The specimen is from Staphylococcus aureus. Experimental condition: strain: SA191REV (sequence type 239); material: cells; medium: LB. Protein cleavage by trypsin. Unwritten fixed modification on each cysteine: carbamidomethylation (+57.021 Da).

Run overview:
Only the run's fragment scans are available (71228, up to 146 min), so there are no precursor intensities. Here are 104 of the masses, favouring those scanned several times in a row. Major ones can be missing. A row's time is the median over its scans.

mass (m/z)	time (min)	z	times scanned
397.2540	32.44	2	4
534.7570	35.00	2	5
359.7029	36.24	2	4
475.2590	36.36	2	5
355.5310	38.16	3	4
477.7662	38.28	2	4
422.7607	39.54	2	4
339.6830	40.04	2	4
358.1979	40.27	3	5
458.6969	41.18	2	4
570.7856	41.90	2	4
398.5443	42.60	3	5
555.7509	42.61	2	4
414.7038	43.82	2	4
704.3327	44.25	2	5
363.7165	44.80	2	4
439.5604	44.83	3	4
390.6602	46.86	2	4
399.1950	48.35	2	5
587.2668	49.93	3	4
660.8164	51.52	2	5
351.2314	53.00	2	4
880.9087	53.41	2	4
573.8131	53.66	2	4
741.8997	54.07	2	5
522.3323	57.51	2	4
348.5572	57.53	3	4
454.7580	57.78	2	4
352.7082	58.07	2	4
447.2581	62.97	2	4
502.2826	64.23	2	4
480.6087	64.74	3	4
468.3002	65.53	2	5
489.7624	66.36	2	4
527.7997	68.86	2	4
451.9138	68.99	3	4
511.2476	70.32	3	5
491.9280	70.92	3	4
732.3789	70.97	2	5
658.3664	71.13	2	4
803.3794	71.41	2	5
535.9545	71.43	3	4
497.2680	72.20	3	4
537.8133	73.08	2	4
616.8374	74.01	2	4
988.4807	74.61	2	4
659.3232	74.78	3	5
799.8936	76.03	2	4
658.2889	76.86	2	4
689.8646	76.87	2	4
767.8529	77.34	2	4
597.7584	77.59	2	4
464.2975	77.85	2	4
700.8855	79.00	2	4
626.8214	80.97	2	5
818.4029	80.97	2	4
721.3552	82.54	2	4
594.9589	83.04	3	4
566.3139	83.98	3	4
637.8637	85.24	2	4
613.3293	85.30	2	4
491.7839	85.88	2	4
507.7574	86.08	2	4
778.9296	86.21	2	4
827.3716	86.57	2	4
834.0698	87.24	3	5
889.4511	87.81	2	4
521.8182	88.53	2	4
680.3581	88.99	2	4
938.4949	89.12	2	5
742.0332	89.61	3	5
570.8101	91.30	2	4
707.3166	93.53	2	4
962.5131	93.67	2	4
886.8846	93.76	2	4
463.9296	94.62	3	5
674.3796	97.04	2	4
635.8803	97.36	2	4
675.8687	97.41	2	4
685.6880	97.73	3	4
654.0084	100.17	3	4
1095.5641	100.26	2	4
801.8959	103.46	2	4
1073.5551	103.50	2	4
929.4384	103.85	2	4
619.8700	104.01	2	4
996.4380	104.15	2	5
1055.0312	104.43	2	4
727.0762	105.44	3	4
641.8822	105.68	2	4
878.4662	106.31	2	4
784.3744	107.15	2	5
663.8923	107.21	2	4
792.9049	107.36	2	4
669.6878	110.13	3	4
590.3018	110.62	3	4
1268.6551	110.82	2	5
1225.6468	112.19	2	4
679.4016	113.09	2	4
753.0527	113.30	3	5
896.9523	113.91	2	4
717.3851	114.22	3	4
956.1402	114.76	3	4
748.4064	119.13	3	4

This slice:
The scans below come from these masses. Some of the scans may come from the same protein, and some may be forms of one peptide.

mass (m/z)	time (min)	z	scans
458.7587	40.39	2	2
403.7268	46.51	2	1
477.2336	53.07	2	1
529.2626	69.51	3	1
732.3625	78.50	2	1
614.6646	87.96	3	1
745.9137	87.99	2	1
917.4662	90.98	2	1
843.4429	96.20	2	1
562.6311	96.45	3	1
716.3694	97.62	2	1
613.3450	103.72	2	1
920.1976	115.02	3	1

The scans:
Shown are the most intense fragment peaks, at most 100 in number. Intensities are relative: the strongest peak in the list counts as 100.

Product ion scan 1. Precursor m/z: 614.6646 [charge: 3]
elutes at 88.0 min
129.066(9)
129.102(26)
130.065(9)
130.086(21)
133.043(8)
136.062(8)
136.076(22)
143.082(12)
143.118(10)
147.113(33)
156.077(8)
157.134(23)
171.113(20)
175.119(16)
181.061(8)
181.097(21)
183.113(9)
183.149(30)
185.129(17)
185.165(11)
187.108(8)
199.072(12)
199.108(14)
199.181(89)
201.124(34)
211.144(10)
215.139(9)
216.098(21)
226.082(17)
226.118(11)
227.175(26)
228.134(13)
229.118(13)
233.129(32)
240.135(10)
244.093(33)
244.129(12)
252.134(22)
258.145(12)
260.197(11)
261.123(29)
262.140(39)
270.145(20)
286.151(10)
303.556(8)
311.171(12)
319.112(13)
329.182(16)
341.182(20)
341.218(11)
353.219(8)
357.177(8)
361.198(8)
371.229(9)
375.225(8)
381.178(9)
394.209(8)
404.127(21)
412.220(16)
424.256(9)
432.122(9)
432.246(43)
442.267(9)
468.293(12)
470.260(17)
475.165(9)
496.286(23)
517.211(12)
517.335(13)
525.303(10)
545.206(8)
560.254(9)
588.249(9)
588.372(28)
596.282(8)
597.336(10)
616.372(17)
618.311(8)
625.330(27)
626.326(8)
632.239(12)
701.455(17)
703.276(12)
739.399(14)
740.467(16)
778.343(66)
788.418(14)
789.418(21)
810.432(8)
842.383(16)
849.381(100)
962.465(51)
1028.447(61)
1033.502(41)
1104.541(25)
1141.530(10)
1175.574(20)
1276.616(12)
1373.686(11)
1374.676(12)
Best candidate: REPIECGADLIAGSLIK (prob. 0.99)
Protein: Aminotransferase class I/II-fold pyridoxal phosphate-dependent enzyme (GAY51_07600, A0A6B5I0I7)
Peak identities: b9 at 1028.447, y1 at 147.113, y6 at 588.372, b5 at 625.330, y1-H2O at 129.102, b4 at 496.286, y1-NH3 at 130.086, y7 at 701.455, b7 at 842.383, y5 at 517.335, a4 at 468.293, y2 at 260.197, b10 at 1141.530, b2 at 286.151, b4-NH3^2 at 240.135, a5 at 597.336, Imm-C(cam) at 133.043

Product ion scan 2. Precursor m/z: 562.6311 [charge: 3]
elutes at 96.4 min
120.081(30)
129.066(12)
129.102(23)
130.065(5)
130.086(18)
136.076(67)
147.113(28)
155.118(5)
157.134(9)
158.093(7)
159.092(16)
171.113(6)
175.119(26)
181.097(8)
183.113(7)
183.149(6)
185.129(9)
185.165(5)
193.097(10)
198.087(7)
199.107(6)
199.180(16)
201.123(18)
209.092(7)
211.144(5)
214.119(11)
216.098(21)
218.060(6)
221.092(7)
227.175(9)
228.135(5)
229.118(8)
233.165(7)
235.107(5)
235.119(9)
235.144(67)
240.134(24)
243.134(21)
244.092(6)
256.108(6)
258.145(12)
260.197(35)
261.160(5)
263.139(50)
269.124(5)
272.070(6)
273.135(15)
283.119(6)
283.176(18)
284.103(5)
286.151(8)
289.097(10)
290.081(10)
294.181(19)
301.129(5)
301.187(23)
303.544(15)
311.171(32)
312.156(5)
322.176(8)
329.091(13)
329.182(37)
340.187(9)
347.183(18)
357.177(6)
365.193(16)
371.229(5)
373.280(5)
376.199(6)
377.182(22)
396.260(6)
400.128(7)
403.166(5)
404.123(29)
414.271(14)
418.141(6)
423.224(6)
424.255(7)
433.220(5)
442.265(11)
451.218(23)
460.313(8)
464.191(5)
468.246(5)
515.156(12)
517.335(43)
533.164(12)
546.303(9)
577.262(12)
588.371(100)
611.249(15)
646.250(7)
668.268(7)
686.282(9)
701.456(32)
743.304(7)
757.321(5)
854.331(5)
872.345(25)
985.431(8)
Against scan 1, this peptide measures about 156.10 Da lighter. The peaks in common include scan 1's y1, y2, y5, y6 and y7. Shifted by that mass: scan 1's b4 to 340.187 (b3 here), b7 to 686.282 (b6 here), b9 to 872.345 (b8 here), b10 to 985.431 (b9 here).
Best candidate: EPIECGADLIAGSLIK (prob. 0.99)
Protein: Aminotransferase class I/II-fold pyridoxal phosphate-dependent enzyme (GAY51_07600, A0A6B5I0I7)
Peak identities: y6 at 588.371, y5 at 517.335, int(IAGS) at 329.182, y2 at 260.197, y7 at 701.456, int(CGAD) at 404.123, y1 at 147.113, b8 at 872.345, int(GSL-H2O) at 240.134, b4-H2O at 451.218, y1-H2O at 129.102, int(AGS) at 216.098, y1-NH3 at 130.086, b5-H2O at 611.249, int(GSL) at 258.145, int(CGA) at 289.097, b3 at 340.187, b6 at 686.282, y4 at 460.313, b3-H2O at 322.176, b9 at 985.431, int(AGS-H2O) at 198.087, b2-H2O at 209.092, b6-H2O at 668.268, int(GAD) at 244.092, int(ECGA) at 418.141, int(GADL) at 357.177, a2 at 199.107, b8-H2O at 854.331, int(GSLI) at 371.229, y3 at 373.280, b7 at 757.321, int(IEC) at 403.166

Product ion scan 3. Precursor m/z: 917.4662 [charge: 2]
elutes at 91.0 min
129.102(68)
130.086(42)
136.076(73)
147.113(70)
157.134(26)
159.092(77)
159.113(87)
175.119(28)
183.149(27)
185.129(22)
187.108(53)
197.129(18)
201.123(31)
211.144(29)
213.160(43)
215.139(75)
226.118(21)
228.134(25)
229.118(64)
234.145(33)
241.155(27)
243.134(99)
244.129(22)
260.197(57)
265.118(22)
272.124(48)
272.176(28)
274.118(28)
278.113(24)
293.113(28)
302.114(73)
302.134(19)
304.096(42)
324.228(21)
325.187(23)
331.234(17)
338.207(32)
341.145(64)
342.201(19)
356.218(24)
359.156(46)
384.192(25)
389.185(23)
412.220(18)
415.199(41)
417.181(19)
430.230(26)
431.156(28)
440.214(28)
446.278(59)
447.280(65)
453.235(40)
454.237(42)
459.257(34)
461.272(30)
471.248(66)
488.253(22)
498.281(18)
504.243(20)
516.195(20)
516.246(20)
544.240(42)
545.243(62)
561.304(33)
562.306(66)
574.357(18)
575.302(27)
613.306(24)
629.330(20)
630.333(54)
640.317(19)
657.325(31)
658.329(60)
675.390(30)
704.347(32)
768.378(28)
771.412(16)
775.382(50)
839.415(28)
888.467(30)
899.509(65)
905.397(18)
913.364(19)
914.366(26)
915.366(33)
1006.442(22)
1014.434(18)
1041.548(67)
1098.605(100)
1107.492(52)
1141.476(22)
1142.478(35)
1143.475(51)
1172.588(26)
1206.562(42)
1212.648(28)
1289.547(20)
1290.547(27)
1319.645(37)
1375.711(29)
Best candidate: SVDGVYNPLLAEEDAIK with an M+1 precursor (prob. 0.99)
Protein: Integrase (QU38_07490, A0AA40JN83)
Peak identities: y10 at 1098.605, a2 at 159.113, Imm-Y at 136.076, y1 at 147.113, y1-H2O at 129.102, b4-H2O at 341.145, y2 at 260.197, b2 at 187.108, y7 at 775.382, int(VDG) at 272.124, b4 at 359.156, y1-NH3 at 130.086, y6 at 704.347, y8 at 888.467, y12 at 1375.711, b5-H2O at 440.214, y11 at 1212.648, y5 at 575.302, int(NPL) at 325.187, int(YNPL) at 488.253, int(PLL) at 324.228, b3 at 302.134, y3 at 331.234

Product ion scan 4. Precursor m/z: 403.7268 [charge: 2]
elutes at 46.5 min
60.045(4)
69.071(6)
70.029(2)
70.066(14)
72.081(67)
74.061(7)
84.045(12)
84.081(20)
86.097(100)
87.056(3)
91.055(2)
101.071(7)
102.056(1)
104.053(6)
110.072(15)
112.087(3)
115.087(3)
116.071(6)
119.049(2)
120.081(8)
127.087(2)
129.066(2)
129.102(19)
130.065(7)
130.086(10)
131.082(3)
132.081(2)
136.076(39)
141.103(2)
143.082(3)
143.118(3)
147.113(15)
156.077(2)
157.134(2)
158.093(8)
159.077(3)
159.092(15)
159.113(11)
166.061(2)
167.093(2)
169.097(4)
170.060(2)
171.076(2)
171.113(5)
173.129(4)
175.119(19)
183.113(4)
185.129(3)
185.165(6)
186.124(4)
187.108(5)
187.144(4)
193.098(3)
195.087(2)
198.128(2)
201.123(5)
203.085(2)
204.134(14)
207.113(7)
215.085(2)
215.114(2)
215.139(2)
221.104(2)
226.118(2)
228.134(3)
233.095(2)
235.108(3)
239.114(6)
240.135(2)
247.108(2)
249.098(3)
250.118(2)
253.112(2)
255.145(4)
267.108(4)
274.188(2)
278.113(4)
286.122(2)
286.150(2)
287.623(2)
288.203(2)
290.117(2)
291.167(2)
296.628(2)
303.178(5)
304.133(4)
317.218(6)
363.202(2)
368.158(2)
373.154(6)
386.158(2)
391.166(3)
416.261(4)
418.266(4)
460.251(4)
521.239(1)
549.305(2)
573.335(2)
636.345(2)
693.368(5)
Best candidate: IGGYIAGR (prob. 0.90)
Protein: Aminotransferase class I/II-fold pyridoxal phosphate-dependent enzyme (GAY51_07600, A0A6B5I0I7)
Peak identities: Imm-L/I at 86.097, Imm-Y at 136.076, y1 at 175.119, y1-NH3 at 158.093, b2 at 171.113, y3 at 303.178, y7 at 693.368, int(GGY) at 278.113, y4 at 416.261, b3 at 228.134, Imm-R-NH3 at 112.087, a2 at 143.118, y3-NH3 at 286.150, y6 at 636.345, y2-NH3 at 215.114

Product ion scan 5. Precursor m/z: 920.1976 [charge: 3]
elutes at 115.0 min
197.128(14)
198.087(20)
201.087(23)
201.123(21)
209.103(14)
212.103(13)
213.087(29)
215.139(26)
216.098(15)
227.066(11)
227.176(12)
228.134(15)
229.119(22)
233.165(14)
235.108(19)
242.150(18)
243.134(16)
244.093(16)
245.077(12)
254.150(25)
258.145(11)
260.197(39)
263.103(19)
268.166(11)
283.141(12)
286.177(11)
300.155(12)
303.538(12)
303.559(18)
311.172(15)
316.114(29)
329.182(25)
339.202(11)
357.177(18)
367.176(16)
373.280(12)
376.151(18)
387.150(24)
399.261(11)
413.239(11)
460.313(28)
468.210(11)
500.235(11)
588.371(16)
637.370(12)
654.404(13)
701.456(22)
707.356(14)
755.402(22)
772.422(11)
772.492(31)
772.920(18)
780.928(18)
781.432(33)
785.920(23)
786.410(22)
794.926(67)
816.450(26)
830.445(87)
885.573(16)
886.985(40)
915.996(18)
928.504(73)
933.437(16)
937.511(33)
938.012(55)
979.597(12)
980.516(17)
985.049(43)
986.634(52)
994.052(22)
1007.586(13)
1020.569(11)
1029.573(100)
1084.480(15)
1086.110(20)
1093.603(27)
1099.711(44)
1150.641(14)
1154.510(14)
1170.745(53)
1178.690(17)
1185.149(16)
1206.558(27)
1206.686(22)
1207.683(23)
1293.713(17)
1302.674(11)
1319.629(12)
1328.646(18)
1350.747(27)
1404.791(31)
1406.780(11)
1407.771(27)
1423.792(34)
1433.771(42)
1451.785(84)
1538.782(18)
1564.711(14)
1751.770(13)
Best candidate: AEDAIVRPQIISGTHAITIALQSLLK (prob. 0.99)
Protein: Aminotransferase class I/II-fold pyridoxal phosphate-dependent enzyme (GAY51_07600, A0A6B5I0I7)
Peak identities: b20^2 at 1029.573, b16^2 at 830.445, b14 at 1451.785, b18-H2O^2 at 928.504, b15^2 at 794.926, b18^2 13C at 938.012, y11 at 1170.745, y9 at 986.634, y10 at 1099.711, b19-H2O^2 at 985.049, b14-H2O at 1433.771, b17^2 at 886.985, y2 at 260.197, a14 at 1423.792, b18^2 at 937.511, y7 at 772.492, b3 at 316.114, y4 at 460.313, b13 at 1350.747, b10 at 1093.603, int(IT) at 215.139, int(LQS) at 329.182, b4 at 387.150, b15-H2O^2 at 785.920, b2 at 201.087, b11 13C at 1207.683, b11 at 1206.686, b15-NH3^2 at 786.410, y6 at 701.456, b7 at 755.402, b19^2 at 994.052, int(IS) at 201.123, b21^2 at 1086.110, int(QS-H2O) at 198.087, int(QI) at 242.150, b9 at 980.516, b12 at 1293.713, a11 at 1178.690, y5 at 588.371, y8 at 885.573, b23-NH3^2 at 1185.149, int(LQS-H2O) at 311.172, int(QS) at 216.098, int(IT-H2O) at 197.128, int(HA) at 209.103, y12^2 at 654.404, y3 at 373.280, int(ED) at 245.077, int(DAI) at 300.155, int(II) at 227.176, b20-H2O^2 at 1020.569, int(ISG) at 258.145, b5 at 500.235, int(ED-H2O) at 227.066, y5-NH3^2 at 286.177, int(AITI) at 399.261, int(PQI) at 339.202

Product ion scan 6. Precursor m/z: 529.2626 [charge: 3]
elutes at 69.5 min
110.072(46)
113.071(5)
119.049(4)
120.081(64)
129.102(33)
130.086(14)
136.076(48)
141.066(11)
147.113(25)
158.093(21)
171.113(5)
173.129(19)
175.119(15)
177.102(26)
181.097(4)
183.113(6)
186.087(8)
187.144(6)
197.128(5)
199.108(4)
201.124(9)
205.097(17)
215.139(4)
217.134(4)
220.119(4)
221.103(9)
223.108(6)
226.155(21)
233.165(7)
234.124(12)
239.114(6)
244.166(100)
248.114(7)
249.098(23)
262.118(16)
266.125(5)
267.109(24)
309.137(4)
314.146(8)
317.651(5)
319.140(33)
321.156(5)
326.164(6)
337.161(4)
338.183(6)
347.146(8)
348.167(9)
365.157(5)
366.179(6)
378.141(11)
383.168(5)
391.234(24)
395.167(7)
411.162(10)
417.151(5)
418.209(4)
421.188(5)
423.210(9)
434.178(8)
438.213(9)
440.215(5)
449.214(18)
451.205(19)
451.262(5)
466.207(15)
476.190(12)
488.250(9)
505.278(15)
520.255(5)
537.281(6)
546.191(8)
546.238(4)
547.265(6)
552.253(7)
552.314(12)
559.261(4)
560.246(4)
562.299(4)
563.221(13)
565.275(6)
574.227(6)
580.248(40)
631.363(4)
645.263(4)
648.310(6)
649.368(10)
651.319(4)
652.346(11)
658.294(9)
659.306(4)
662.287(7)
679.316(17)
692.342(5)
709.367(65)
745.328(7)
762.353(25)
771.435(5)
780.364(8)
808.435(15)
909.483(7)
Best candidate: DTGHYISYPTIYR (prob. 0.80)
Protein: Integrase (QU38_07490, A0AA40JN83), if the peptide is right
Peak identities: Imm-Y at 136.076, Imm-H at 110.072, y1-NH3 at 158.093, y1 at 175.119, y4 at 552.314, y5 at 649.368, b4 at 411.162, b5 at 574.227, y2 at 338.183, y2-NH3 at 321.156, y3 at 451.262, a4 at 383.168, y5-H2O at 631.363

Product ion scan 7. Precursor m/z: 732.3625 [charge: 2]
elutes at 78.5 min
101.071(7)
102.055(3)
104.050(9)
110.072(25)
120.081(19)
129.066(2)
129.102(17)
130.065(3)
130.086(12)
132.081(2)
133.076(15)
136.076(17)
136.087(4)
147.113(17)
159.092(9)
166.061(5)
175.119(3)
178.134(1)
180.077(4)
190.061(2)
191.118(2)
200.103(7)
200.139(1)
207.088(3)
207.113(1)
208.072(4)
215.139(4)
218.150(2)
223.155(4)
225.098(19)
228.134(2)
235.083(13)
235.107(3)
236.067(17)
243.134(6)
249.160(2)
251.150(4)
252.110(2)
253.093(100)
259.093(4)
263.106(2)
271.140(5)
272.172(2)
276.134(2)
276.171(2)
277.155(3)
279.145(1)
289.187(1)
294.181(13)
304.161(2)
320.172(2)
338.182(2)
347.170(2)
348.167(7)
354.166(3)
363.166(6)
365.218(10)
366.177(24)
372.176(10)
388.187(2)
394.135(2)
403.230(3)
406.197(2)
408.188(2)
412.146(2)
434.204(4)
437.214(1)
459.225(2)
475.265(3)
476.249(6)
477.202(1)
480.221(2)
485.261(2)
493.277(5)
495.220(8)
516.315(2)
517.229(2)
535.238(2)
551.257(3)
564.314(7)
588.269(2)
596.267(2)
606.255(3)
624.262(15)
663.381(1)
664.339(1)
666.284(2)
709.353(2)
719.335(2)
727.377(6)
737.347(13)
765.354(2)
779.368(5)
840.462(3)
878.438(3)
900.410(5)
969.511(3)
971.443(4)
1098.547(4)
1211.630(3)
Best candidate: DHLEEIYAQAFK (prob. 0.99)
Protein: Aminotransferase class I/II-fold pyridoxal phosphate-dependent enzyme (GAY51_07600, A0A6B5I0I7)
Peak identities: b2 at 253.093, Imm-H at 110.072, b3 at 366.177, a2 at 225.098, Imm-F at 120.081, Imm-Y at 136.076, y1-H2O at 129.102, y1 at 147.113, b5 at 624.262, y2 at 294.181, b2-H2O at 235.083, b6 at 737.347, y1-NH3 at 130.086, int(LEE) at 372.176, y3 at 365.218, b4 at 495.220, y5 at 564.314, b3-H2O at 348.167, int(AQ) at 200.103, Imm-Q at 101.071, int(LE) at 243.134, int(YAQ) at 363.166, y6 at 727.377, y4-NH3 at 476.249, b7 at 900.410, y4 at 493.277, int(AQA) at 271.140, y9 at 1098.547, int(HL) at 251.150, int(EE) at 259.093, int(HL-CO) at 223.155, b8 at 971.443, int(LE-CO) at 215.139, int(YAQA) at 434.204, y10 at 1211.630, b5-H2O at 606.255, int(YA) at 235.107, int(LEE-H2O) at 354.166, y2-NH3 at 277.155, y4-H2O at 475.265, Imm-E at 102.055, y8 at 969.511, y7 at 840.462, y2-H2O at 276.171, y8^2 at 485.261, int(EEIY) at 535.238, b6-H2O at 719.335, int(EIY-H2O) at 388.187, int(QAF) at 347.170, a6 at 709.353, a3 at 338.182, a5 at 596.267, int(EIY) at 406.197, int(YA-CO) at 207.113

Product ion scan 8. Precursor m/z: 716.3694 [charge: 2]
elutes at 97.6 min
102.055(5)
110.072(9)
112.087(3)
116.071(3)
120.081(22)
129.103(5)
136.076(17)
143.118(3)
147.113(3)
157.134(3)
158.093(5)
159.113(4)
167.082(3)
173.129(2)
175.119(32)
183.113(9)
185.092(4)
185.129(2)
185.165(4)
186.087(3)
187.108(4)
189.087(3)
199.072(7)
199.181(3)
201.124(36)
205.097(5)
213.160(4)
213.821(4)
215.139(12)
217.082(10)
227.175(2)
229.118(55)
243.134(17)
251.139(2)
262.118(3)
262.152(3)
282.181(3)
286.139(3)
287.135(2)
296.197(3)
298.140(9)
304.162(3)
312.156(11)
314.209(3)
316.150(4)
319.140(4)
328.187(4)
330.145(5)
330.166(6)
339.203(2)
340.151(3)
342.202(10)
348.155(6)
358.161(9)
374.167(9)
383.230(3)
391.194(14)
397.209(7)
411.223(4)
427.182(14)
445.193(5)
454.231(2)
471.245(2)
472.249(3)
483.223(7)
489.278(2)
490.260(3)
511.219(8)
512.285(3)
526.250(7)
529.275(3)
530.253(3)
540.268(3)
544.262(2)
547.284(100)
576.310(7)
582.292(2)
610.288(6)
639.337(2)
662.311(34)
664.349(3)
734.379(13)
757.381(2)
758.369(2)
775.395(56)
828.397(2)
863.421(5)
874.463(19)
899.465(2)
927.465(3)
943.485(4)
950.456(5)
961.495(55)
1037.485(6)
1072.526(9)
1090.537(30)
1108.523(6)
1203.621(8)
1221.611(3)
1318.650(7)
Best candidate: IDIESVLDGVSER (prob. 0.99)
Protein: Aminotransferase class I/II-fold pyridoxal phosphate-dependent enzyme (GAY51_07600, A0A6B5I0I7)
Peak identities: y5 at 547.284, y7 at 775.395, y9 at 961.495, b2 at 229.118, a2 at 201.124, y6 at 662.311, y1 at 175.119, y10 at 1090.537, y8 at 874.463, int(IE) at 243.134, y3 at 391.194, int(IE-CO) at 215.139, int(IES-H2O) at 312.156, b3 at 342.202, int(ES) at 217.082, y10-H2O at 1072.526, int(ESV-H2O) at 298.140, int(DIE) at 358.161, y3-NH3 at 374.167, y11 at 1203.621, y12 at 1318.650, int(ES-H2O) at 199.072, int(IES) at 330.166, int(DIES) at 445.193, Imm-E at 102.055, y1-NH3 at 158.093, int(ESV) at 316.150, int(SV) at 187.108, int(VL-CO) at 185.165, int(SV-CO) at 159.113, int(VLD) at 328.187, int(VL) at 213.160, y9-H2O at 943.485, y4 at 490.260, y5-NH3 at 530.253, y4-H2O at 472.249, y5-H2O at 529.275, y2 at 304.162, a3 at 314.209, int(DIE-H2O) at 340.151, b5-H2O at 540.268, Imm-R-NH3 at 112.087, int(ES-CO) at 189.087, int(LDG) at 286.139, y7-NH3 at 758.369, y2-NH3 at 287.135, b4 at 471.245, y7-H2O at 757.381, b6-H2O at 639.337
Probable co-eluting peptide: FGIPSYYVIASSEASSNLSR [z=3] - b2 at 205.097, y2 at 262.152, y4 at 489.278, y5 at 576.310, y7 at 734.379, b7 at 828.397, y8 at 863.421, b8 at 927.465, y9 at 950.456, y10 at 1037.485, y11 at 1108.523, y12 at 1221.611

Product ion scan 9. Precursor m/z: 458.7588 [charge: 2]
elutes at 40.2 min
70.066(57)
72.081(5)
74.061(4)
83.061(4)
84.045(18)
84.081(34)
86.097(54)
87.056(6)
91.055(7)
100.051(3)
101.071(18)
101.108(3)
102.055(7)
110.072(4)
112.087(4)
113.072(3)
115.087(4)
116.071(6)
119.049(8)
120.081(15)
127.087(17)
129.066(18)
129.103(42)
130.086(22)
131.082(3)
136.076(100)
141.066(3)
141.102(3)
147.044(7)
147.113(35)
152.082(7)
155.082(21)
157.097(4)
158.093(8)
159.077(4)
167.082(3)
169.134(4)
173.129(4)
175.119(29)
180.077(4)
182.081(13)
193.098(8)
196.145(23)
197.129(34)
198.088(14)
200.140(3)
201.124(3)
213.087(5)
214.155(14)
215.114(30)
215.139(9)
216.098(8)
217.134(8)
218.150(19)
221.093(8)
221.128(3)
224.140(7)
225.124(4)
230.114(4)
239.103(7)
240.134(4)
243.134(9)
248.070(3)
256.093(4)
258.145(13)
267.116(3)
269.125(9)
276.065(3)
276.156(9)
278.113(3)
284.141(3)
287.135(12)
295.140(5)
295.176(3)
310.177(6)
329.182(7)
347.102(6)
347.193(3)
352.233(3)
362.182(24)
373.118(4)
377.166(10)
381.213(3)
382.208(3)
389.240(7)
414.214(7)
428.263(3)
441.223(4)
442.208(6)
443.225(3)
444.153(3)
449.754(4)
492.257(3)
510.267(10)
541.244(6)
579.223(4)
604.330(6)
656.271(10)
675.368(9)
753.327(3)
Best candidate: QIASQIEK (prob. 0.99)
Protein: Integrase (QU38_07490, A0AA40JN83)
Peak identities: Imm-L/I at 86.097, y1-H2O at 129.103, y1 at 147.113, Imm-K-NH3 at 84.081, y1-NH3 at 130.086, a1 at 101.071, Imm-E-H2O at 84.045, a2 at 214.155, y2-H2O at 258.145, int(ASQ) at 287.135, b5-H2O at 510.267, y2 at 276.156, y6 at 675.368, int(ASQ-H2O) at 269.125, Imm-E at 102.055, b2-H2O at 224.140, y6-H2O^2 at 329.182, y3 at 389.240, y5 at 604.330, prec-H2O^2 at 449.754, b2-NH3 at 225.124, b3-H2O at 295.176, Imm-K at 101.108, b4-H2O at 382.208

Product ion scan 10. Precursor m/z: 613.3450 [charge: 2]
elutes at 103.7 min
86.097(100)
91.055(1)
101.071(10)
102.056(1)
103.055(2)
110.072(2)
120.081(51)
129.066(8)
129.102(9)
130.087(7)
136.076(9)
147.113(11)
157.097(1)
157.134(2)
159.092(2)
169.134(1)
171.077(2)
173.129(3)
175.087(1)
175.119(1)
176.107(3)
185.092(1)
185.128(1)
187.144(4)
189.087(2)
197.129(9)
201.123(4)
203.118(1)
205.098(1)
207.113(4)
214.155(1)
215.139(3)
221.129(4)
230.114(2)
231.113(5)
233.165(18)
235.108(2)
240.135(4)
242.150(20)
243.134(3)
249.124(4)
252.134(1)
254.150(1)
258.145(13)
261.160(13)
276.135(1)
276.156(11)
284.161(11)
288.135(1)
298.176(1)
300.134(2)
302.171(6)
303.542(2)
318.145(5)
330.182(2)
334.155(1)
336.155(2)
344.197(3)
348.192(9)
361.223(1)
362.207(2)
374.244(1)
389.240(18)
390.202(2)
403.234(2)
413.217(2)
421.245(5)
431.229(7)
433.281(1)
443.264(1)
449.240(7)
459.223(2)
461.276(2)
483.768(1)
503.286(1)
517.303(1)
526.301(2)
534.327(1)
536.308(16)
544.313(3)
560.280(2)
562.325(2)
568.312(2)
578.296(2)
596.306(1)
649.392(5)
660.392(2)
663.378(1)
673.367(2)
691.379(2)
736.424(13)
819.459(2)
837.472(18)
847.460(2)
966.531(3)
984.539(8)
Best candidate: GALFTSLFLEK (prob. 0.99)
Protein: Aminotransferase class I/II-fold pyridoxal phosphate-dependent enzyme (GAY51_07600, A0A6B5I0I7)
Peak identities: Imm-L/I at 86.097, Imm-F at 120.081, b3 at 242.150, int(LF-CO) at 233.165, y3 at 389.240, y7 at 837.472, y4 at 536.308, y2-H2O at 258.145, int(LF) at 261.160, y6 at 736.424, y1 at 147.113, int(TSL-H2O) at 284.161, y2 at 276.156, a2 at 101.071, y1-H2O at 129.102, int(SLF) at 348.192, y8 at 984.539, b2 at 129.066, y1-NH3 at 130.087, int(LFTS) at 449.240, int(TSL) at 302.171, y5 at 649.392, int(FTS-H2O) at 318.145, int(FT-H2O) at 231.113, int(FT) at 249.124, int(SL) at 201.123, int(FT-CO) at 221.129, y8-H2O at 966.531, int(LE-CO) at 215.139, int(LE) at 243.134, int(SL-CO) at 173.129, int(LFT-H2O) at 344.197, int(SLF-H2O) at 330.182, int(FLE) at 390.202, int(SLFL) at 461.276, int(AL-CO) at 157.134, int(TS-H2O) at 171.077, y7-H2O at 819.459, int(FTS) at 336.155, int(TS) at 189.087, int(LFT) at 362.207, a3 at 214.155, int(LFL) at 374.244, int(AL) at 185.128, int(LFLE) at 503.286, y8-H2O^2 at 483.768, Imm-E at 102.056

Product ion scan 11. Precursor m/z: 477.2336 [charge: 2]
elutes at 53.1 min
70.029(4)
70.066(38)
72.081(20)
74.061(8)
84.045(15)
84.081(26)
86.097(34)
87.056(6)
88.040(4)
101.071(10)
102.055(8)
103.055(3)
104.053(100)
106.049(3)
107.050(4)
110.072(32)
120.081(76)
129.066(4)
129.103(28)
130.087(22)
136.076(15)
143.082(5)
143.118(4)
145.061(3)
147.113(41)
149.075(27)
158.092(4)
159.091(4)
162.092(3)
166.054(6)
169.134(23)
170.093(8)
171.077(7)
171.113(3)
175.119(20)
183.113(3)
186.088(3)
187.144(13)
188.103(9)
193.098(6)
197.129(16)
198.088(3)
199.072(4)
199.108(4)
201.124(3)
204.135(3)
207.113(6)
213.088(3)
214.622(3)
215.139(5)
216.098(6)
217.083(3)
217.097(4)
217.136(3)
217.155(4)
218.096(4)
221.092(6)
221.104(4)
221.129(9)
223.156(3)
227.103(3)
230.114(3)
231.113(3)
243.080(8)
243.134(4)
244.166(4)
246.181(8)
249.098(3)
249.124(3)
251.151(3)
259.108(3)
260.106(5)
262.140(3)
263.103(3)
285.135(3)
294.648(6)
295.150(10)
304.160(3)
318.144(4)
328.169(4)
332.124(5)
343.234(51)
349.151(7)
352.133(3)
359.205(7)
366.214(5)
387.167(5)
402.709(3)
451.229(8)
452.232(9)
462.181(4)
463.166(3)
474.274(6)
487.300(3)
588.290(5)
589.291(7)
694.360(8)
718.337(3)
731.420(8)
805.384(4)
Best candidate: MQGYMPVK (prob. 0.80)
Protein: NETI motif-containing protein (NCTC8317_01863, A0AB74Q2P7), if the peptide is right
Peak identities: Imm-M at 104.053, y3 at 343.234, y1 at 147.113, Imm-P at 70.066, y1-H2O at 129.103, Imm-K-NH3 at 84.081, y1-NH3 at 130.087, Imm-V at 72.081, Imm-Q-NH3 at 84.045, Imm-Y at 136.076, Imm-Q at 101.071, y6 at 694.360, y2 at 246.181, b2-NH3 at 243.080, int(QGY) at 349.151, y4 at 474.274, b2 at 260.106, int(MPV) at 328.169, b4-H2O at 462.181, y7-NH3 at 805.384, int(GYM) at 352.133, b4-NH3 at 463.166

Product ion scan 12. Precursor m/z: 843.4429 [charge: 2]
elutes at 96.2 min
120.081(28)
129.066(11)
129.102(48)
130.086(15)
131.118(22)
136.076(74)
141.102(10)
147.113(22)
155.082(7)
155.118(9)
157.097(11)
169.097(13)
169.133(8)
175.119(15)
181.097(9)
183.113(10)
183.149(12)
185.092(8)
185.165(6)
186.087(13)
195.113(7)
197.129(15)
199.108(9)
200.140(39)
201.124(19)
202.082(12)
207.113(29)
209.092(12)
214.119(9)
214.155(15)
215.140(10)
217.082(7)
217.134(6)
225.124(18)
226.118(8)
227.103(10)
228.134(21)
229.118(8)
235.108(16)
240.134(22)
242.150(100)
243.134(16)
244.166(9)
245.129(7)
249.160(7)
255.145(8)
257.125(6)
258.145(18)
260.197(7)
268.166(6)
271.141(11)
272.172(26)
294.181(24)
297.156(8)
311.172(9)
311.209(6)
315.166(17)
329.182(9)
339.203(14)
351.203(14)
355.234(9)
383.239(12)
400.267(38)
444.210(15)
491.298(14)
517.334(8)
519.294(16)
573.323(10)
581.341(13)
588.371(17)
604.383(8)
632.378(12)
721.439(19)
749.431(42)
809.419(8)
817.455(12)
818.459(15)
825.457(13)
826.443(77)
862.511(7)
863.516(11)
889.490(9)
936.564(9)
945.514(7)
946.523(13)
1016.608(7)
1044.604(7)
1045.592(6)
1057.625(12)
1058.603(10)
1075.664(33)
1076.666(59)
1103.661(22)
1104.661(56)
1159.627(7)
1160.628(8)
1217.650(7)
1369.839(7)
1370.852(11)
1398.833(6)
The same neutral mass as scan 2, in a different charge state and at about the same time. Recurring here: that scan's y1, y2, y5 and y6.
Best candidate: EPIECGADLIAGSLIK (prob. 0.90)
Protein: Aminotransferase class I/II-fold pyridoxal phosphate-dependent enzyme (GAY51_07600, A0A6B5I0I7)
Peak identities: y1-H2O at 129.102, y1 at 147.113, y6 at 588.371, y1-NH3 at 130.086, b2-H2O at 209.092, y11 at 1057.625, b2 at 227.103, a2 at 199.108, y5 at 517.334, y12 at 1217.650, y2 at 260.197

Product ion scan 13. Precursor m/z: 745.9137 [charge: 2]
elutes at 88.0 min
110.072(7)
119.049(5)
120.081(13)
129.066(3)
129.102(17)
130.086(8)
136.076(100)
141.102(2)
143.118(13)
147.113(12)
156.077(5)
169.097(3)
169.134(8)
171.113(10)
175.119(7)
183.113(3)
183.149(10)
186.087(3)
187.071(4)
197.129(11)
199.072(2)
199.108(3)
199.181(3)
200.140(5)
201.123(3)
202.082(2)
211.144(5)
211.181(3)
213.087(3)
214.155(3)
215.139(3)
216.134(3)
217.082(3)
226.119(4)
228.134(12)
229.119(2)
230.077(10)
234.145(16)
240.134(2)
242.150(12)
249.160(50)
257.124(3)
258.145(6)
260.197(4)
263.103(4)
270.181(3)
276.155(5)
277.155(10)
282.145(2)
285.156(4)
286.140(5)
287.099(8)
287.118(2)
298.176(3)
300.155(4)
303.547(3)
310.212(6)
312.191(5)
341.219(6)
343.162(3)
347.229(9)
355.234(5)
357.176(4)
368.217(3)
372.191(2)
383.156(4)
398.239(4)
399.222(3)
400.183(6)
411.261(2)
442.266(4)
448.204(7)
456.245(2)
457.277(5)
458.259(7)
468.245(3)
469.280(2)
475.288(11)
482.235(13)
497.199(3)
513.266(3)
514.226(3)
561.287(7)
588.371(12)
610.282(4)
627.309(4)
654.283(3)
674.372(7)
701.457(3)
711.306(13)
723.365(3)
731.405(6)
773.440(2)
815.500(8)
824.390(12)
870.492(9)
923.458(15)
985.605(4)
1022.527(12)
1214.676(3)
Best candidate: YLNDGLNIIQISK (prob. 0.99)
Protein: Integrase (QU38_07490, A0AA40JN83)
Peak identities: Imm-Y at 136.076, a2 at 249.160, y1-H2O at 129.102, y2 at 234.145, y1 at 147.113, y5 at 588.371, y4 at 475.288, b2 at 277.155, y3 at 347.229, y1-NH3 at 130.086, y7 at 815.500, int(NDG) at 287.099, y4-NH3 at 458.259, int(LNDG) at 400.183, int(LNI) at 341.219, int(IIQ) at 355.234, int(DGL) at 286.140, y4-H2O at 457.277, int(IQIS) at 442.266, int(GLNI) at 398.239, y9 at 985.605, int(GLN) at 285.156, y6 at 701.457, y11 at 1214.676, y2-H2O at 216.134, int(LND) at 343.162, int(NIIQ) at 469.280
Probable co-eluting peptide: GIEGLVVIGGDGSYR [z=2] - b2 at 171.113, y1 at 175.119, b3 at 300.155, b4 at 357.176, y4 at 482.235, y6 at 654.283, y7 at 711.306, y8 at 824.390, y9 at 923.458, y10 at 1022.527

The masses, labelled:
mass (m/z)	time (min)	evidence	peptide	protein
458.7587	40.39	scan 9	QIASQIEK	Integrase (A0AA40JN83)
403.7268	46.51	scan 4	IGGYIAGR	Aminotransferase class I/II-fold pyridoxal phosphate-dependent enzyme (A0A6B5I0I7)
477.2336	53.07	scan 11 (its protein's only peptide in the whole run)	MQGYMPVK (uncertain)	NETI motif-containing protein (A0AB74Q2P7), if the peptide is right (rests on one peptide)
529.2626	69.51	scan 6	DTGHYISYPTIYR (uncertain)	Integrase (A0AA40JN83), if the peptide is right
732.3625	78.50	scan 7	DHLEEIYAQAFK	Aminotransferase class I/II-fold pyridoxal phosphate-dependent enzyme (A0A6B5I0I7)
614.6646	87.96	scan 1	REPIECGADLIAGSLIK	Aminotransferase class I/II-fold pyridoxal phosphate-dependent enzyme (A0A6B5I0I7)
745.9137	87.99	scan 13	YLNDGLNIIQISK	Integrase (A0AA40JN83)
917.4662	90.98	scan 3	SVDGVYNPLLAEEDAIK with an M+1 precursor	Integrase (A0AA40JN83)
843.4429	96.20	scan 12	EPIECGADLIAGSLIK	Aminotransferase class I/II-fold pyridoxal phosphate-dependent enzyme (A0A6B5I0I7)
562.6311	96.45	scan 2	EPIECGADLIAGSLIK	Aminotransferase class I/II-fold pyridoxal phosphate-dependent enzyme (A0A6B5I0I7)
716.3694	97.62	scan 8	IDIESVLDGVSER	Aminotransferase class I/II-fold pyridoxal phosphate-dependent enzyme (A0A6B5I0I7)
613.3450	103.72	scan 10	GALFTSLFLEK	Aminotransferase class I/II-fold pyridoxal phosphate-dependent enzyme (A0A6B5I0I7)
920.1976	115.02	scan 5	AEDAIVRPQIISGTHAITIALQSLLK	Aminotransferase class I/II-fold pyridoxal phosphate-dependent enzyme (A0A6B5I0I7)

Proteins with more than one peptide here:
- Scans 1, 2, 4, 5, 7, 8, 10 and 12: 7 peptides of Aminotransferase class I/II-fold pyridoxal phosphate-dependent enzyme (GAY51_07600, A0A6B5I0I7). These scans cover residues 61-98, 145-157, 209-225, 234-241 and 288-298 of its 413 residues.
- Scans 3, 9 and 13: 3 peptides of Integrase (QU38_07490, A0AA40JN83). These scans cover residues 21-33, 50-66 and 101-108 of its 167 residues. Scan 6 may belong here too.